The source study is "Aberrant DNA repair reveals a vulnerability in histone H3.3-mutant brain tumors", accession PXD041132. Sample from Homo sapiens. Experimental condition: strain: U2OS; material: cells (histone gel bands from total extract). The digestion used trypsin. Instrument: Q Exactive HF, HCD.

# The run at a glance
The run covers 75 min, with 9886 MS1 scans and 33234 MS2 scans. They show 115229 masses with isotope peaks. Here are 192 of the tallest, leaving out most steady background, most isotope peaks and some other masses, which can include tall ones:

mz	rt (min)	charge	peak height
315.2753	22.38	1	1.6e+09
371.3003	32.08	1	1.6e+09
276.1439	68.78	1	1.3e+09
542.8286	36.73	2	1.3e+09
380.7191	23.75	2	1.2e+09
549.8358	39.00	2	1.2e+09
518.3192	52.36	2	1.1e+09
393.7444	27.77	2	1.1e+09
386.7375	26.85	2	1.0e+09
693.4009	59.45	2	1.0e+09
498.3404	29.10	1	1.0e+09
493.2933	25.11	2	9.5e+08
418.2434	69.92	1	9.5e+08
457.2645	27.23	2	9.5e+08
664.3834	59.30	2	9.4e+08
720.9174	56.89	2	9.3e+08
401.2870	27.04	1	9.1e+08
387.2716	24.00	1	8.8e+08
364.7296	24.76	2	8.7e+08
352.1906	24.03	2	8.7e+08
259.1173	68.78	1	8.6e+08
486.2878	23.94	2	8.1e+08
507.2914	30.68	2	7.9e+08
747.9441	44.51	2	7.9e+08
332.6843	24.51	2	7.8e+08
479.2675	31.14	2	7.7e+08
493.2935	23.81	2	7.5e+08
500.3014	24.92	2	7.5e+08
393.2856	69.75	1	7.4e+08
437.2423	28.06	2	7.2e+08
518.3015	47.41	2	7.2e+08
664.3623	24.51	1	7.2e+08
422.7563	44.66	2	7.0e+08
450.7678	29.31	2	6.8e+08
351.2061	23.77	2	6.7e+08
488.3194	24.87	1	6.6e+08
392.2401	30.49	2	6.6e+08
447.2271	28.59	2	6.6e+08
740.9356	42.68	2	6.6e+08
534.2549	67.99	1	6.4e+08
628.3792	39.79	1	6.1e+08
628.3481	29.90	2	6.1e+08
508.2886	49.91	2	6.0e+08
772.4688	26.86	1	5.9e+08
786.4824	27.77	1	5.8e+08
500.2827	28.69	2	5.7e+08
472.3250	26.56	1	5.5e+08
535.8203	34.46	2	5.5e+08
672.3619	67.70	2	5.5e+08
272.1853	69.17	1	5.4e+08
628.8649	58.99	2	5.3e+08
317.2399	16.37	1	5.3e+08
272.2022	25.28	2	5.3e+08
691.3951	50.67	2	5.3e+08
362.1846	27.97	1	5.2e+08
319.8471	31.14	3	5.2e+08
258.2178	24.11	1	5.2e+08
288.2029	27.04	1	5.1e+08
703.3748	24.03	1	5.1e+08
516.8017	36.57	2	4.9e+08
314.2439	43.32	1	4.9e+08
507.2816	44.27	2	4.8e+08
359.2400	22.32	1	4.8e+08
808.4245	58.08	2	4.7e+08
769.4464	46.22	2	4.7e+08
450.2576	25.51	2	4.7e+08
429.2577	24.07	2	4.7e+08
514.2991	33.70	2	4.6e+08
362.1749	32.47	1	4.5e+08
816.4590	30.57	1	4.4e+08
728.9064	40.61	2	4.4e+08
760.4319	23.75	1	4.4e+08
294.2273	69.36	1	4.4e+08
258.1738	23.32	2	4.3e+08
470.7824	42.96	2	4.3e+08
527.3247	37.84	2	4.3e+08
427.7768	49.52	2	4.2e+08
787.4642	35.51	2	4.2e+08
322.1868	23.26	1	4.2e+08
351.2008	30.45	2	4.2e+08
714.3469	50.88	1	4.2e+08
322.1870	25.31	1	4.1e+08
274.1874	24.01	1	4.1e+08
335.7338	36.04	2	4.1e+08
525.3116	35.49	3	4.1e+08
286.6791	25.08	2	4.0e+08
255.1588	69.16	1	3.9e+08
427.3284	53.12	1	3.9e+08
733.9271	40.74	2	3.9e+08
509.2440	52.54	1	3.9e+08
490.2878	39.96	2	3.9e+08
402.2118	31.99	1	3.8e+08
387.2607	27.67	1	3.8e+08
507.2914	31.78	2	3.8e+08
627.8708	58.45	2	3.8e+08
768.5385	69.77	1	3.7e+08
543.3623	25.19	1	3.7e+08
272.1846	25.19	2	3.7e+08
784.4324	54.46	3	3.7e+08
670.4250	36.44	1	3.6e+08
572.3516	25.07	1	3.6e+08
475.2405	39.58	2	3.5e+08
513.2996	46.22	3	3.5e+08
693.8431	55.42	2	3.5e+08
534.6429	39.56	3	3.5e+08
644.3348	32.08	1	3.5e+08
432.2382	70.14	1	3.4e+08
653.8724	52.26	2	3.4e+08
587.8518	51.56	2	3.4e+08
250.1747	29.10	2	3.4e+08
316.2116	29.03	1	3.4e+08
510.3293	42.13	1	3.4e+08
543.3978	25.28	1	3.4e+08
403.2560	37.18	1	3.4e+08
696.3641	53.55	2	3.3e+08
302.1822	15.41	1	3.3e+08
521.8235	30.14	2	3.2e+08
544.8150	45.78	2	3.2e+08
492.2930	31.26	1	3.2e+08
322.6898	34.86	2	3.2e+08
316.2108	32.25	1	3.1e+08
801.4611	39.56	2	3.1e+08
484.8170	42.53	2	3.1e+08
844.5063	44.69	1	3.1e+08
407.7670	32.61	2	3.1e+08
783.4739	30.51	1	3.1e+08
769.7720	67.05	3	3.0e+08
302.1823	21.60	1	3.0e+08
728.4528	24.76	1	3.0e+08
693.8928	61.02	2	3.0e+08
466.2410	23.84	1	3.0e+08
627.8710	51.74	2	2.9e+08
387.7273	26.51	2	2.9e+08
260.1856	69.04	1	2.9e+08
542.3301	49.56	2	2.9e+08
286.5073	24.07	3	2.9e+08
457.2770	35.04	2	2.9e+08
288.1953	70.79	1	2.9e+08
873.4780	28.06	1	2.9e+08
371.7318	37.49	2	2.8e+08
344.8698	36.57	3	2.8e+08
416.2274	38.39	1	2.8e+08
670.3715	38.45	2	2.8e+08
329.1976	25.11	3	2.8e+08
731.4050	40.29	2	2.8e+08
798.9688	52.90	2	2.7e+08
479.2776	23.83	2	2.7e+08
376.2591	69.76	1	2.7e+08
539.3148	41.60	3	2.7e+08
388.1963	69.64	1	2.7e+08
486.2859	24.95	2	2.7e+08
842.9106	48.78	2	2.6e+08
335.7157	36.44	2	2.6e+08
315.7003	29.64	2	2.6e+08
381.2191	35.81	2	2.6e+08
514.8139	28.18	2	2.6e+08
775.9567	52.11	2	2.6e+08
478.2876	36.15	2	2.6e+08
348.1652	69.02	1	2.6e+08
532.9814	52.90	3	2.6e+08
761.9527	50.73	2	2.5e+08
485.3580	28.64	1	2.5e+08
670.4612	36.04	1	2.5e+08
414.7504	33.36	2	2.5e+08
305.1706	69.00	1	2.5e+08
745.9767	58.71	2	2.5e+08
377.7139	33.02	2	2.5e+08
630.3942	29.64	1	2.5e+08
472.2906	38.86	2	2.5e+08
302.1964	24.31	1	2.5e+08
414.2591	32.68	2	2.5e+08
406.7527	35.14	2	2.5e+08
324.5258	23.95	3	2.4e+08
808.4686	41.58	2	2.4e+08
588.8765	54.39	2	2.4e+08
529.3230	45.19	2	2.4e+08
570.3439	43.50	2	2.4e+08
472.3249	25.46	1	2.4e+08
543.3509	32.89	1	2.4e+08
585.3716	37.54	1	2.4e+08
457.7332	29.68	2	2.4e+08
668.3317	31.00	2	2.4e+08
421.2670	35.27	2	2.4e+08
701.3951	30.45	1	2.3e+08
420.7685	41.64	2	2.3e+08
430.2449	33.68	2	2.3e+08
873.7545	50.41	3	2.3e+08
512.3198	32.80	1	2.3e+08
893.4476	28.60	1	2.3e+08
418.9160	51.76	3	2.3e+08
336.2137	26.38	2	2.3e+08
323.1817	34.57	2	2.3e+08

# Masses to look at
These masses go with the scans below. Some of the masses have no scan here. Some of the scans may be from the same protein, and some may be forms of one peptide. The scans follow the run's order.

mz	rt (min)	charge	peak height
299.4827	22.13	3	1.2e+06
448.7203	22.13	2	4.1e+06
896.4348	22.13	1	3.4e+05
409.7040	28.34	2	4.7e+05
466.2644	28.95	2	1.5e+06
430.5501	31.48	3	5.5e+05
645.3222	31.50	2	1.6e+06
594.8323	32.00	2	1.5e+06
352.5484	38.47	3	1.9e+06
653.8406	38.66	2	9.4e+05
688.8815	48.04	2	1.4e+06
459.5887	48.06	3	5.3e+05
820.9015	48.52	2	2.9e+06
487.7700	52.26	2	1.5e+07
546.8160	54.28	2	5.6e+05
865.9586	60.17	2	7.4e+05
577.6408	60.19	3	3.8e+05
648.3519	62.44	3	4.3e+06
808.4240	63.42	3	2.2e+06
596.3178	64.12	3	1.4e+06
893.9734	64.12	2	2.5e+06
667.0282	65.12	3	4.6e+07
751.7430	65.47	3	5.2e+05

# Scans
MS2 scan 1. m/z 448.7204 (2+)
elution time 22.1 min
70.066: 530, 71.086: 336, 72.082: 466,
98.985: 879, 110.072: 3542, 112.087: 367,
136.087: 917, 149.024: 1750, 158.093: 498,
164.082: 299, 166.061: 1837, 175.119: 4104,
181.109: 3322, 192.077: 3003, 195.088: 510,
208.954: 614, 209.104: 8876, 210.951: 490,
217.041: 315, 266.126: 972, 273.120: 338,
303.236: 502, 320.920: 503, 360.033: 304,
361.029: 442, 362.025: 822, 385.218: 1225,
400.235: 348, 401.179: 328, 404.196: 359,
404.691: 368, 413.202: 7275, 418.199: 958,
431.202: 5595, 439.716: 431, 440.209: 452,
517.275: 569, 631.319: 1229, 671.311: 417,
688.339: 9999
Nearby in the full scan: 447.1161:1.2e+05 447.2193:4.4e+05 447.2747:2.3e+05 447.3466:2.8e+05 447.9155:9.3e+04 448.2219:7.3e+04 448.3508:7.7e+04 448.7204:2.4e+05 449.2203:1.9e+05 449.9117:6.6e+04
Matched peaks:
175.119	y1
517.275	y4
631.319	y5
688.339	y6
413.202	y7 2+
209.104	b2
266.126	b3
158.093	y1-NH3
273.120	y2-NH3
401.179	y3-NH3
671.311	y6-NH3
404.196	y7-H2O 2+
404.691	y7-NH3 2+
181.109	a2
439.716	precursor-H2O 2+
440.209	precursor-NH3 2+
195.088	internal-HG
72.082	imm. V
110.072	imm. H
112.087	imm. R-NH3
Rank 1: AHGNVQDR
Assignment confidence: very strong, 99%
Competing matches: none
Source protein: DNA damage-binding protein 1 (DDB1, Q16531)

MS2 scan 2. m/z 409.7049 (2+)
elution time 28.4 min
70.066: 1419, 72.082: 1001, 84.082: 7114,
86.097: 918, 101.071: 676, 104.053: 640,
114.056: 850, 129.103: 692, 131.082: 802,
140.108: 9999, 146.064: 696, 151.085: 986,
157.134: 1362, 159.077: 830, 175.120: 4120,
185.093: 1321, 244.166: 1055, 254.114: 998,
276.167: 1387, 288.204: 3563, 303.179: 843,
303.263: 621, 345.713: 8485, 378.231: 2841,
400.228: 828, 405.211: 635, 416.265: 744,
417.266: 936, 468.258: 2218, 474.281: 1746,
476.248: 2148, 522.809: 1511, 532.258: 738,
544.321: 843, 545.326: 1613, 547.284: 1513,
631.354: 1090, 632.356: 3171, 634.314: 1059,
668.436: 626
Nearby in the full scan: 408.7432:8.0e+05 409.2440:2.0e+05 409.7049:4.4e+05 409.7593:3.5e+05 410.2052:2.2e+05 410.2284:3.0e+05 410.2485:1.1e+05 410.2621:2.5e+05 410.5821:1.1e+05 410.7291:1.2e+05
Matched peaks:
175.120	y1
276.167	y2
405.211	y3
476.248	y4
547.284	y5
634.314	y6
114.056	b1
185.093	b2
254.114	b3-H2O
Rank 1: [Acetyl]-AASAAETR
Assignment confidence: very strong, 99%
Competing matches: none
Source protein: E3 ubiquitin-protein ligase E3D (UBE3D, Q7Z6J8)

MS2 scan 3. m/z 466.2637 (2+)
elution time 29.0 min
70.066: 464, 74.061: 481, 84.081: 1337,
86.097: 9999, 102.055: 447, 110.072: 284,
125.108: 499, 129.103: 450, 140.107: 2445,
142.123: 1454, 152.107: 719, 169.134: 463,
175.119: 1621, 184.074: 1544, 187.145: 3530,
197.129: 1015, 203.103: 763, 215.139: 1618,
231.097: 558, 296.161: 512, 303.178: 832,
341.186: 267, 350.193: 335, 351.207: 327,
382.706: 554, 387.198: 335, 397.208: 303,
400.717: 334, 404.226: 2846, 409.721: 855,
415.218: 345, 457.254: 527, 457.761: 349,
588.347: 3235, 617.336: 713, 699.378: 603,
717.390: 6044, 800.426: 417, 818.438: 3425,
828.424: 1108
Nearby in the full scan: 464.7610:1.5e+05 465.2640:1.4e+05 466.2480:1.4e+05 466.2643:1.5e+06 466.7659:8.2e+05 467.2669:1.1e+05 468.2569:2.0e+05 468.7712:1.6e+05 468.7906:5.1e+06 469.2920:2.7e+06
Matched peaks:
175.119	y1
303.178	y2
404.226	y3
588.347	y4
717.390	y5
818.438	y6
409.721	y6 2+
215.139	b2
387.198	y3-NH3
699.378	y5-H2O
350.193	y5-H2O 2+
800.426	y6-H2O
400.717	y6-H2O 2+
197.129	b2-H2O
187.145	a2
203.103	internal-TE-CO
231.097	internal-TE
397.208	internal-TEK[Propionyl]-H2O
415.218	internal-TEK[Propionyl]
74.061	imm. T
86.097	imm. L/I
102.055	imm. E
Rank 1: LTEK[Propionyl]TQR
Assignment confidence: strong, 90%
Competing matches: none
Source protein: E3 ubiquitin-protein ligase TRIM4 (TRIM4, Q9C037)

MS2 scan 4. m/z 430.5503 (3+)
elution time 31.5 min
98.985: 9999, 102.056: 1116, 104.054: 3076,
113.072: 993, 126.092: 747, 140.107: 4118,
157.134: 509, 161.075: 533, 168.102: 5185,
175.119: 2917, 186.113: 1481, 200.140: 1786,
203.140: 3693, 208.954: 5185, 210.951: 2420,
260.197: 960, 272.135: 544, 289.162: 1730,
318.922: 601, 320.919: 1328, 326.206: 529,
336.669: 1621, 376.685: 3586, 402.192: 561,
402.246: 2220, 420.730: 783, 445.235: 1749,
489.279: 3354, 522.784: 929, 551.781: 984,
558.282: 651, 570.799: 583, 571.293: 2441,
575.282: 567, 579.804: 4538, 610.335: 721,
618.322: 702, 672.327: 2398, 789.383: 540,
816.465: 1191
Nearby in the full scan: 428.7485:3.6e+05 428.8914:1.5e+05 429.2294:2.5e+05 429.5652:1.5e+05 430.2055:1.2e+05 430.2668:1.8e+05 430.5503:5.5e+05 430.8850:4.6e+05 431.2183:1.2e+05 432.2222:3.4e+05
Matched peaks:
175.119	y1
289.162	y2
402.246	y3
489.279	y4
618.322	y5
789.383	y7
522.784	y9 2+
579.804	y10 2+
402.192	b3
558.282	b5
672.327	b6
336.669	b6 2+
272.135	y2-NH3
570.799	y10-H2O 2+
571.293	y10-NH3 2+
102.056	imm. E
104.054	imm. M
Rank 1: MNRVGNESLNR
Assignment confidence: very strong, 99%
Competing matches: none
Source protein: DNA-directed RNA polymerase I subunit RPA49 (POLR1E, Q9GZS1)

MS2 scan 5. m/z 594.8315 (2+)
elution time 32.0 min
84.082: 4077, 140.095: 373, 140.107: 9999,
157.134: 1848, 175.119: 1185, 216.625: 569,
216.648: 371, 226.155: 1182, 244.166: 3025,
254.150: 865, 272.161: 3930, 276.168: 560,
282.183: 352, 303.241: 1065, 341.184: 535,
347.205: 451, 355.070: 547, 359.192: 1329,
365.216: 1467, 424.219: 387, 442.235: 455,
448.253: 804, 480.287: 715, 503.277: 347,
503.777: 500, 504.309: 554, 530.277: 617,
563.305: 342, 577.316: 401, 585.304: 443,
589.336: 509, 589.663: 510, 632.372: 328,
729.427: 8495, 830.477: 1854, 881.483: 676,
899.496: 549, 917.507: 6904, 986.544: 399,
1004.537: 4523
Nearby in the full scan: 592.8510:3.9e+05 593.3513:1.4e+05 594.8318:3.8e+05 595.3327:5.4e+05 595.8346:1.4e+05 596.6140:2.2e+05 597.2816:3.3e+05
Matched peaks:
175.119	y1
276.168	y2
347.205	y3
448.253	y4
632.372	y5
729.427	y6
365.216	y6 2+
830.477	y7
917.507	y8
1004.537	y9
272.161	b2
359.192	b3
899.496	y8-H2O
254.150	b2-H2O
341.184	b3-H2O
442.235	b4-H2O
157.134	a1
244.166	a2
282.183	internal-PK[Propionyl]
Rank 1: K[Propionyl]SSTPK[Propionyl]TATR
Assignment confidence: strong, 90%
Competing matches: none
Source protein: Microtubule-associated protein 1S (MAP1S, Q66K74)

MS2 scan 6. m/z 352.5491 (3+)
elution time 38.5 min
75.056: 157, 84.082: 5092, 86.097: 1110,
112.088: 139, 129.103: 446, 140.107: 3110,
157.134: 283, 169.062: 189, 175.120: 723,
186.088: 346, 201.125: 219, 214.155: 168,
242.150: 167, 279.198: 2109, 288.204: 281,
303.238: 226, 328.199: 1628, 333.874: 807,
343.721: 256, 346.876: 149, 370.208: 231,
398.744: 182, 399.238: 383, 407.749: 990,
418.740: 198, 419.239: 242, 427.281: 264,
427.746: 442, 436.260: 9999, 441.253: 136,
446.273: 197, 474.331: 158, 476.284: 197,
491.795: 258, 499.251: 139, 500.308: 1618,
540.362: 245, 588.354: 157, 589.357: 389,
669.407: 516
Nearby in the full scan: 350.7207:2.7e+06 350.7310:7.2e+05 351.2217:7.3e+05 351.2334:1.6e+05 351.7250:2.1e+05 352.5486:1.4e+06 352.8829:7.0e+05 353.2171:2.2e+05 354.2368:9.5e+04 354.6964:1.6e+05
Matched peaks:
175.120	y1
288.204	y2
279.198	y4 2+
343.721	y5 2+
407.749	y6 2+
436.260	y7 2+
242.150	b2
370.208	b3
499.251	b4
427.281	y3-NH3
540.362	y4-NH3
669.407	y5-NH3
398.744	y6-H2O 2+
399.238	y6-NH3 2+
427.746	y7-NH3 2+
157.134	a1
214.155	a2
346.876	precursor-NH3 3+
186.088	internal-GQ
86.097	imm. L/I
112.088	imm. R-NH3
Rank 1: K[Propionyl]GQELRLR
Assignment confidence: strong, 85%
Competing matches: [Propionyl]-KGQELRLR, very weak, 5%
The fragments leave the site open.
Source protein: DNA-directed RNA polymerase II subunit RPB3 (POLR2C, P19387)

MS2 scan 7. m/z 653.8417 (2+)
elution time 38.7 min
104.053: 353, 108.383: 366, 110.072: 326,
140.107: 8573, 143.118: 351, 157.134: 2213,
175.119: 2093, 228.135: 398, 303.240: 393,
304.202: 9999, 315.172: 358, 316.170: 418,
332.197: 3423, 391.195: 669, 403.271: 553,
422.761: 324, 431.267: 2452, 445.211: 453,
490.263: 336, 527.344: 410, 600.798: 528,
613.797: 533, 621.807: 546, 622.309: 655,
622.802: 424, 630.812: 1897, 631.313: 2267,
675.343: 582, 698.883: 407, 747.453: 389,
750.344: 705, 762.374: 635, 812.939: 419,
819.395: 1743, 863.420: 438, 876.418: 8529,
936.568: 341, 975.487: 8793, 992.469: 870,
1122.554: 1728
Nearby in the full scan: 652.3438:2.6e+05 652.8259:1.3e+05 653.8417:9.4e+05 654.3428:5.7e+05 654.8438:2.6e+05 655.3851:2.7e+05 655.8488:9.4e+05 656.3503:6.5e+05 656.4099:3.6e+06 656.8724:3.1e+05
Matched peaks:
175.119	y1
391.195	y3
490.263	y4
675.343	y6
762.374	y7
819.395	y8
876.418	y9
975.487	y10
1122.554	y11
332.197	b2
431.267	b3
315.172	b2-NH3
157.134	a1
304.202	a2
403.271	a3
228.135	internal-QV
Rank 1: K[Propionyl]FVGGSGQVSER
Assignment confidence: strong, 85%
Competing matches: [Propionyl]-KFVGGSGQVSER, very weak, 5%
The fragments leave the site open.
Source protein: Amine oxidase [flavin-containing] B (MAOB, P27338) (or a close relative)

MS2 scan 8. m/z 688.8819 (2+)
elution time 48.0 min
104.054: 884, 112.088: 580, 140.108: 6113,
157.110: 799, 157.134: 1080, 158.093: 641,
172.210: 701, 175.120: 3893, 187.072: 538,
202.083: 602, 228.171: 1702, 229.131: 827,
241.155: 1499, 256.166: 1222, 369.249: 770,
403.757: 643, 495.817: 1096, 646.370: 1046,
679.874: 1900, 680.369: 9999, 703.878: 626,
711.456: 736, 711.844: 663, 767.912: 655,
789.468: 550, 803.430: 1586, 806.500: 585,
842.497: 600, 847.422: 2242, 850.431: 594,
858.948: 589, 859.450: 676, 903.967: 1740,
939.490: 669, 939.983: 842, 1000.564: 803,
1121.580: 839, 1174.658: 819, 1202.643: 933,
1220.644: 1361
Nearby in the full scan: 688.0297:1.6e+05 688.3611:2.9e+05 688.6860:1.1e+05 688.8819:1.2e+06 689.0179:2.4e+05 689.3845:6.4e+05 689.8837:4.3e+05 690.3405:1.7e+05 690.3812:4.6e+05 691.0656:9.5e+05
Matched peaks:
175.120	y1
850.431	y8
1121.580	y10
1220.644	y11
711.456	b6
842.497	b7
1000.564	b9
1202.643	b11
157.110	y1-H2O
158.093	y1-NH3
229.131	y2-NH3
679.874	precursor-H2O 2+
680.369	precursor-NH3 2+
228.171	internal-K[Propionyl]A-CO
256.166	internal-K[Propionyl]A
369.249	internal-K[Propionyl]AL
104.054	imm. M
112.088	imm. R-NH3
Rank 1: RVSK[Propionyl]ALMASMAR
Assignment confidence: strong, 90%
Competing matches: none
Source protein: Melanoma-associated antigen D2 (MAGED2, Q9UNF1)

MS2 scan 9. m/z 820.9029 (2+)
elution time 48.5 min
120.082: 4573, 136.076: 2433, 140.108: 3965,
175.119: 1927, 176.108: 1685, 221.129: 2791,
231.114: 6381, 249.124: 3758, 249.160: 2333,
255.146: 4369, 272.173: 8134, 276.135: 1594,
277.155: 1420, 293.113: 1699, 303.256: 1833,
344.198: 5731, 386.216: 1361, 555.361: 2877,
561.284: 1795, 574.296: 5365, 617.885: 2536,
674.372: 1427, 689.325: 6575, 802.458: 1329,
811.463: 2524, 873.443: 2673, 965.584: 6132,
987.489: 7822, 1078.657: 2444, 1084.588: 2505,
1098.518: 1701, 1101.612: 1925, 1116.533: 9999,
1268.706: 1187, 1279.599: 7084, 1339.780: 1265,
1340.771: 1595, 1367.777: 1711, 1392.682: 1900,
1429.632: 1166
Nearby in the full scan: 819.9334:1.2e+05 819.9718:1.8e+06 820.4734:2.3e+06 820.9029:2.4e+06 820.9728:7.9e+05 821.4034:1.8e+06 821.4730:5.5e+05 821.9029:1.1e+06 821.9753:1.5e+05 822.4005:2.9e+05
Matched peaks:
175.119	y1
272.173	y2
386.216	y3
574.296	y5
689.325	y6
873.443	y7
987.489	y8
1116.533	y9
1279.599	y10
1392.682	y11
249.124	b2
255.146	y2-NH3
1098.518	y9-H2O
231.114	b2-H2O
344.198	b3-H2O
221.129	a2
249.160	internal-LY-CO
277.155	internal-LY
293.113	internal-YE
120.082	imm. F
136.076	imm. Y
Rank 1: FTLYENK[Propionyl]DSTNPR
Assignment confidence: strong, 90%
Competing matches: none
Source protein: DNA-directed RNA polymerase I subunit RPA49 (POLR1E, Q9GZS1)

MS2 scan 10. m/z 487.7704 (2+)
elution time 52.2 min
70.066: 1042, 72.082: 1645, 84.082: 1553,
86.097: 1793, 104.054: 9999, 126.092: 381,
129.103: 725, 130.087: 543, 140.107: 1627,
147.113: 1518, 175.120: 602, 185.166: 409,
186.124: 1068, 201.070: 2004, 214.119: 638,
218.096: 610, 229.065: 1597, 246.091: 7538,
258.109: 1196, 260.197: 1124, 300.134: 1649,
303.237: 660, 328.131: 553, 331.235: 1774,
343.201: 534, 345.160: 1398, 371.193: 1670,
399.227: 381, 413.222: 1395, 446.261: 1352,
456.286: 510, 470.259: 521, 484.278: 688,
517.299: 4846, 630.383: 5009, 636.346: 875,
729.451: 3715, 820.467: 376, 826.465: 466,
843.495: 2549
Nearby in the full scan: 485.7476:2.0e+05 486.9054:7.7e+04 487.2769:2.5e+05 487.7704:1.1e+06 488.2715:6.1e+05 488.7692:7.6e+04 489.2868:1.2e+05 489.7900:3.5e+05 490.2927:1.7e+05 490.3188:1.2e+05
Matched peaks:
147.113	y1
260.197	y2
331.235	y3
446.261	y4
517.299	y5
630.383	y6
729.451	y7
843.495	y8
246.091	b2
345.160	b3
129.103	y1-H2O
130.087	y1-NH3
826.465	y8-NH3
229.065	b2-NH3
328.131	b3-NH3
218.096	a2
186.124	internal-NV-CO
214.119	internal-NV
258.109	internal-ADA
371.193	internal-LADA
399.227	internal-VLAD
72.082	imm. V
84.082	imm. K-NH3
86.097	imm. L/I
104.054	imm. M
Rank 1: MNVLADALK
Assignment confidence: very strong, 99%
Competing matches: none
Source protein: Small ribosomal subunit protein uS8 (RPS15A, P62244)

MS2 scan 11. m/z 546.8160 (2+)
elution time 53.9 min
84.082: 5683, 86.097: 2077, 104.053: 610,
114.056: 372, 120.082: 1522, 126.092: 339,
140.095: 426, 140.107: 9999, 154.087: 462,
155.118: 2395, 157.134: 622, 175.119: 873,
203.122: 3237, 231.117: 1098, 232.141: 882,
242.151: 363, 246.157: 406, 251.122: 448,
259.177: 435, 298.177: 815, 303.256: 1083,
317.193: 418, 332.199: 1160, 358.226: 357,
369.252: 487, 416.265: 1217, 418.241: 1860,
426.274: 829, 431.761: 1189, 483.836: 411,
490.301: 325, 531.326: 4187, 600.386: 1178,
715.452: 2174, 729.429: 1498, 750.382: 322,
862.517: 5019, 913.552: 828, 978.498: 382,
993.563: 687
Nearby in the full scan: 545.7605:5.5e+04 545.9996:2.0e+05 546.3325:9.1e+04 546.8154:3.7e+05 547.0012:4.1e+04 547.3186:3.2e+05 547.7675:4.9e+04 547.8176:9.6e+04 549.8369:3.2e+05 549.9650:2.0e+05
Matched peaks:
246.157	y2
317.193	y3
418.241	y4
531.326	y5
715.452	y6
358.226	y6 2+
862.517	y7
431.761	y7 2+
993.563	y8
231.117	b2
203.122	a2
332.199	internal-FK[Propionyl]
86.097	imm. L/I
104.053	imm. M
120.082	imm. F
Rank 1: VMFK[Propionyl]ITARA
Assignment confidence: strong, 90%
Competing matches: none
Source protein: Sodium/potassium-transporting ATPase subunit beta-3 (ATP1B3, P54709)

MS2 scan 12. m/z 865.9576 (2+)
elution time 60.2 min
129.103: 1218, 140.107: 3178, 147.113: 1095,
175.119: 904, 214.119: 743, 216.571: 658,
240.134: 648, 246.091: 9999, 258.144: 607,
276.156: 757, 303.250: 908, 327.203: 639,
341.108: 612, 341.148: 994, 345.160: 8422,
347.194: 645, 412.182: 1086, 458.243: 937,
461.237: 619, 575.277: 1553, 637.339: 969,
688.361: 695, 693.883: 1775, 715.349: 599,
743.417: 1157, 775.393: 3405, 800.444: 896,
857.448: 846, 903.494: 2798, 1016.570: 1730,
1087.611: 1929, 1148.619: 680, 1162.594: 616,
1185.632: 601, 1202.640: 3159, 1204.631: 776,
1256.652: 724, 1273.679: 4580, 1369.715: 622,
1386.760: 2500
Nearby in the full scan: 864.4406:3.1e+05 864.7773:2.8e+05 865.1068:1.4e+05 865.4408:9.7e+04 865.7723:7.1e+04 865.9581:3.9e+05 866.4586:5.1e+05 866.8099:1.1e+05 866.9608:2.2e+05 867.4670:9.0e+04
Relative to scan 10, this peptide measures about 756.37 Da heavier. Recurring here: scan 10's b2, b3 and y1. Moved by the same mass: scan 10's y2 to 1016.570 (y9 here), y3 to 1087.611 (y10 here), y4 to 1202.640 (y11 here), y5 to 1273.679 (y12 here), y6 to 1386.760 (y13 here).
Matched peaks:
147.113	y1
276.156	y2
347.194	y3
461.237	y4
575.277	y5
688.361	y6
775.393	y7
903.494	y8
1016.570	y9
1087.611	y10
1202.640	y11
1273.679	y12
637.339	y12 2+
1386.760	y13
693.883	y13 2+
743.417	y14 2+
800.444	y15 2+
246.091	b2
345.160	b3
458.243	b4
715.349	b7
129.103	y1-H2O
258.144	y2-H2O
1256.652	y12-NH3
1369.715	y13-NH3
857.448	precursor-NH3 2+
214.119	internal-NV
327.203	internal-NVL
Rank 1: MNVLADALKSINNAEK
Assignment confidence: very strong, 99%
Competing matches: none
Source protein: Small ribosomal subunit protein uS8 (RPS15A, P62244)

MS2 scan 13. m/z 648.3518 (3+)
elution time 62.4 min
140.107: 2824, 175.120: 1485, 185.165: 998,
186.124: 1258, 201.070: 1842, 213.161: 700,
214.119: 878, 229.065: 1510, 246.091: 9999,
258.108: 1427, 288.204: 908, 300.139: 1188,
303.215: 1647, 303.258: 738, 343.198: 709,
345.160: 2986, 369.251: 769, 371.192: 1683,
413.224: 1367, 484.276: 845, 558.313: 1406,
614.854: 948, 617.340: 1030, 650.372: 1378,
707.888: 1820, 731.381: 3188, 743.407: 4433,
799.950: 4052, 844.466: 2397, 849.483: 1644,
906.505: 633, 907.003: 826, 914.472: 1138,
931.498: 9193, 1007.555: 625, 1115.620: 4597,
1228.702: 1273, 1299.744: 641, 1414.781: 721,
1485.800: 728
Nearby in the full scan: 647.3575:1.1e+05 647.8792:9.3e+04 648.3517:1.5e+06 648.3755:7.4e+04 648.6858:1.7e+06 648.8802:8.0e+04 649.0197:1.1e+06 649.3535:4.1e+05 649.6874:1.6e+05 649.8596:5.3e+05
Compared with scan 12, this peptide measures about 212.13 Da heavier. Recurring here: scan 12's b2 and b3. Shifted by that mass: scan 12's y8 to 1115.620 (y9 here), y9 to 1228.702 (y10 here), y10 to 1299.744 (y11 here), y11 to 1414.781 (y12 here), y12 to 1485.800 (y13 here).
Matched peaks:
175.120	y1
303.215	y2
617.340	y5
731.381	y6
844.466	y7
931.498	y8
1115.620	y9
558.313	y9 2+
1228.702	y10
614.854	y10 2+
1299.744	y11
650.372	y11 2+
1414.781	y12
707.888	y12 2+
1485.800	y13
743.407	y13 2+
799.950	y14 2+
849.483	y15 2+
906.505	y16 2+
246.091	b2
345.160	b3
914.472	y8-NH3
229.065	b2-NH3
185.165	internal-VL-CO
186.124	internal-NV-CO
213.161	internal-VL
214.119	internal-NV
258.108	internal-ADA
369.251	internal-ALK[Propionyl]
371.192	internal-LADA
484.276	internal-DALK[Propionyl]
907.003	y16 2+ M+1
Rank 1: MNVLADALK[Propionyl]SINNAEKR
Assignment confidence: strong, 90%
Competing matches: none
Source protein: Small ribosomal subunit protein uS8 (RPS15A, P62244)

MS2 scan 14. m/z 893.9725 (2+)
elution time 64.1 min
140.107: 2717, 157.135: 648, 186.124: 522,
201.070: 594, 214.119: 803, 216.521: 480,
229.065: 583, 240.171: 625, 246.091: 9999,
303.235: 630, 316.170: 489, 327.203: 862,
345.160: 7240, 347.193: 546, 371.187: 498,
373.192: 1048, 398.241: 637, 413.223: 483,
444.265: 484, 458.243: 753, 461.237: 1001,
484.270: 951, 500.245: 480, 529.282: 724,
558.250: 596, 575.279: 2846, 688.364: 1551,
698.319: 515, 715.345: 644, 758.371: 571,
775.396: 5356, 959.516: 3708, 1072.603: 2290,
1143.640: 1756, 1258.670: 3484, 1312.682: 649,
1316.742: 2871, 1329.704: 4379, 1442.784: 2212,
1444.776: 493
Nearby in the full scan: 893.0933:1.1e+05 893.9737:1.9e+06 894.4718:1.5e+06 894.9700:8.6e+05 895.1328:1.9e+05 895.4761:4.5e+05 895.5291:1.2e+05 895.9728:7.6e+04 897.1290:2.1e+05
Against scan 12, this peptide measures about 56.03 Da heavier. The peaks in common include scan 12's b3, b4, b7, y3, y4, y5, y6 and y7. Moved by the same mass: that scan's y8 to 959.516, y9 to 1072.603, y10 to 1143.640, y11 to 1258.670, y12 to 1329.704.
Matched peaks:
347.193	y3
461.237	y4
575.279	y5
688.364	y6
775.396	y7
959.516	y8
1072.603	y9
1143.640	y10
1258.670	y11
1329.704	y12
1442.784	y13
246.091	b2
345.160	b3
458.243	b4
529.282	b5
715.345	b7
558.250	y5-NH3
758.371	y7-NH3
1312.682	y12-NH3
229.065	b2-NH3
698.319	b7-NH3
186.124	internal-NV-CO
214.119	internal-NV
327.203	internal-NVL
398.241	internal-NVLA
Rank 1: MNVLADALK[Propionyl]SINNAEK
Assignment confidence: strong, 90%
Competing matches: none
Source protein: Small ribosomal subunit protein uS8 (RPS15A, P62244)

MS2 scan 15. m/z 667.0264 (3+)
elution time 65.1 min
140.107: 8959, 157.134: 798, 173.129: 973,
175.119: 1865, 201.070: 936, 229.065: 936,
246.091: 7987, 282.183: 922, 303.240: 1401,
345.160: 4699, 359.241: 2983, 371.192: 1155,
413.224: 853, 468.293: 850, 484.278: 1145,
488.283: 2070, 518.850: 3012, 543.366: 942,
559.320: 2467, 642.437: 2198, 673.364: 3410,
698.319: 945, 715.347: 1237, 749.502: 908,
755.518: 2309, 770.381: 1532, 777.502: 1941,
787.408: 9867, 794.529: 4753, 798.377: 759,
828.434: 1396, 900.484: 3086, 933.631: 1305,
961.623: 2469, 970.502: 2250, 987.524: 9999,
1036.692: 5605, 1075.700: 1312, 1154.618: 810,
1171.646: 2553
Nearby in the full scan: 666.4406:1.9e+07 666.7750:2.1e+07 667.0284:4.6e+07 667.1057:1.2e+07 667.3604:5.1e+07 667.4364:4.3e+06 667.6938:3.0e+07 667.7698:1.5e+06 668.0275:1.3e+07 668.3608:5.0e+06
Relative to scan 13, the neutral mass is about 56.02 Da heavier. Shared peaks include scan 13's b2, b3 and y1. Shifted by that mass: that scan's y2 to 359.241, y5 to 673.364, y6 to 787.408, y7 to 900.484, y8 to 987.524.
Matched peaks:
175.119	y1
359.241	y2
488.283	y3
559.320	y4
673.364	y5
787.408	y6
900.484	y7
987.524	y8
1171.646	y9
246.091	b2
345.160	b3
715.347	b7
828.434	b8
770.381	y6-NH3
970.502	y8-NH3
1154.618	y9-NH3
229.065	b2-NH3
698.319	b7-NH3
371.192	internal-LADA
484.278	internal-DALK[Propionyl]
Rank 1: MNVLADALK[Propionyl]SINNAEK[Propionyl]R
Assignment confidence: strong, 90%
Competing matches: none
Source protein: Small ribosomal subunit protein uS8 (RPS15A, P62244)

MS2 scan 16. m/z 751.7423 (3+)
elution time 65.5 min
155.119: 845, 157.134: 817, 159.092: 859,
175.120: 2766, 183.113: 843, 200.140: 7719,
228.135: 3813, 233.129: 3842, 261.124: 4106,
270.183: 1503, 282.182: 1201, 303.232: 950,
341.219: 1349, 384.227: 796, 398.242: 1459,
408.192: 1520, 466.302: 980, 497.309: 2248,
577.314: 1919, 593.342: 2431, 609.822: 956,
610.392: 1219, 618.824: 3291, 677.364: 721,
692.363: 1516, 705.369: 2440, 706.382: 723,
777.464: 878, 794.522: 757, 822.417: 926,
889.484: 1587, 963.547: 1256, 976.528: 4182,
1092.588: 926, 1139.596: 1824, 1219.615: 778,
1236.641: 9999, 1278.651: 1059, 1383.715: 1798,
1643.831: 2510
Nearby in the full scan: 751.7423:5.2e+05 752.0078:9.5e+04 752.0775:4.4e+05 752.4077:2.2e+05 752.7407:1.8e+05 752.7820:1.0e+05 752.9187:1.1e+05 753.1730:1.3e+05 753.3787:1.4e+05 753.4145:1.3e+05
Matched peaks:
175.120	y1
577.314	y4
705.369	y5
889.484	y6
976.528	y7
1139.596	y8
1236.641	y9
618.824	y9 2+
1383.715	y10
692.363	y10 2+
1643.831	y12
822.417	y12 2+
228.135	b2
341.219	b3
398.242	b4
497.309	b5
610.392	b6
1219.615	y9-NH3
609.822	y9-H2O 2+
200.140	a2
233.129	internal-PY-CO
261.124	internal-PY
270.183	internal-IGV
408.192	internal-PYF
Rank 1: NIIGVIPYFPYSK[Propionyl]QSK[Propionyl]MR
Assignment confidence: strong, 90%
Competing matches: none
Source protein: Phosphoribosyl pyrophosphate synthase-associated protein 1 (PRPSAP1, Q14558)

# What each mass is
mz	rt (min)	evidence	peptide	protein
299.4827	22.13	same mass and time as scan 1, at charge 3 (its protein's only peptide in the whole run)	AHGNVQDR	DDB1 (rests on one peptide)
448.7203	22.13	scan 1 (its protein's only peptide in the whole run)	AHGNVQDR	DDB1 (rests on one peptide)
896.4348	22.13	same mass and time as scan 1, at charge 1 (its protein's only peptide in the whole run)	AHGNVQDR	DDB1 (rests on one peptide)
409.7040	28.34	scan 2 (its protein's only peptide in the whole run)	[Acetyl]-AASAAETR	UBE3D (rests on one peptide)
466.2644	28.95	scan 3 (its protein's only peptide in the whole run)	LTEK[Propionyl]TQR	TRIM4 (rests on one peptide)
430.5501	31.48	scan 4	MNRVGNESLNR	POLR1E
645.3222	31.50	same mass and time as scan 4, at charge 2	MNRVGNESLNR	POLR1E
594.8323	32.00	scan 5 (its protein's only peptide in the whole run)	K[Propionyl]SSTPK[Propionyl]TATR	MAP1S (rests on one peptide)
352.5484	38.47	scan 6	K[Propionyl]GQELRLR (site uncertain)	POLR2C
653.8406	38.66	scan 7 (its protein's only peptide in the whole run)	K[Propionyl]FVGGSGQVSER (site uncertain)	MAOB (or a close relative) (rests on one peptide)
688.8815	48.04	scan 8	RVSK[Propionyl]ALMASMAR	MAGED2
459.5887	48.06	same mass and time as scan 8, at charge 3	RVSK[Propionyl]ALMASMAR	MAGED2
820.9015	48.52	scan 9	FTLYENK[Propionyl]DSTNPR	POLR1E
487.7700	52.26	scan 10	MNVLADALK	RPS15A
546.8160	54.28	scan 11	VMFK[Propionyl]ITARA	ATP1B3
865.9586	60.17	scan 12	MNVLADALKSINNAEK	RPS15A
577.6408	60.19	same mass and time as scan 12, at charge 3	MNVLADALKSINNAEK	RPS15A
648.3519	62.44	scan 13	MNVLADALK[Propionyl]SINNAEKR	RPS15A
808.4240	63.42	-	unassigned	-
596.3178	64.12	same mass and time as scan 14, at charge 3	MNVLADALK[Propionyl]SINNAEK	RPS15A
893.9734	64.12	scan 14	MNVLADALK[Propionyl]SINNAEK	RPS15A
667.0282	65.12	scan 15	MNVLADALK[Propionyl]SINNAEK[Propionyl]R	RPS15A
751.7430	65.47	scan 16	NIIGVIPYFPYSK[Propionyl]QSK[Propionyl]MR	PRPSAP1

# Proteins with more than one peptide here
- Scans 4 and 9: 2 peptides of DNA-directed RNA polymerase I subunit RPA49 (POLR1E, Q9GZS1). These scans cover residues 41-53 and 156-166 of its 419 residues.
- Scans 10, 12, 13, 14 and 15: 3 peptides of Small ribosomal subunit protein uS8 (RPS15A, P62244). These scans cover residues 4-20 of its 130 residues.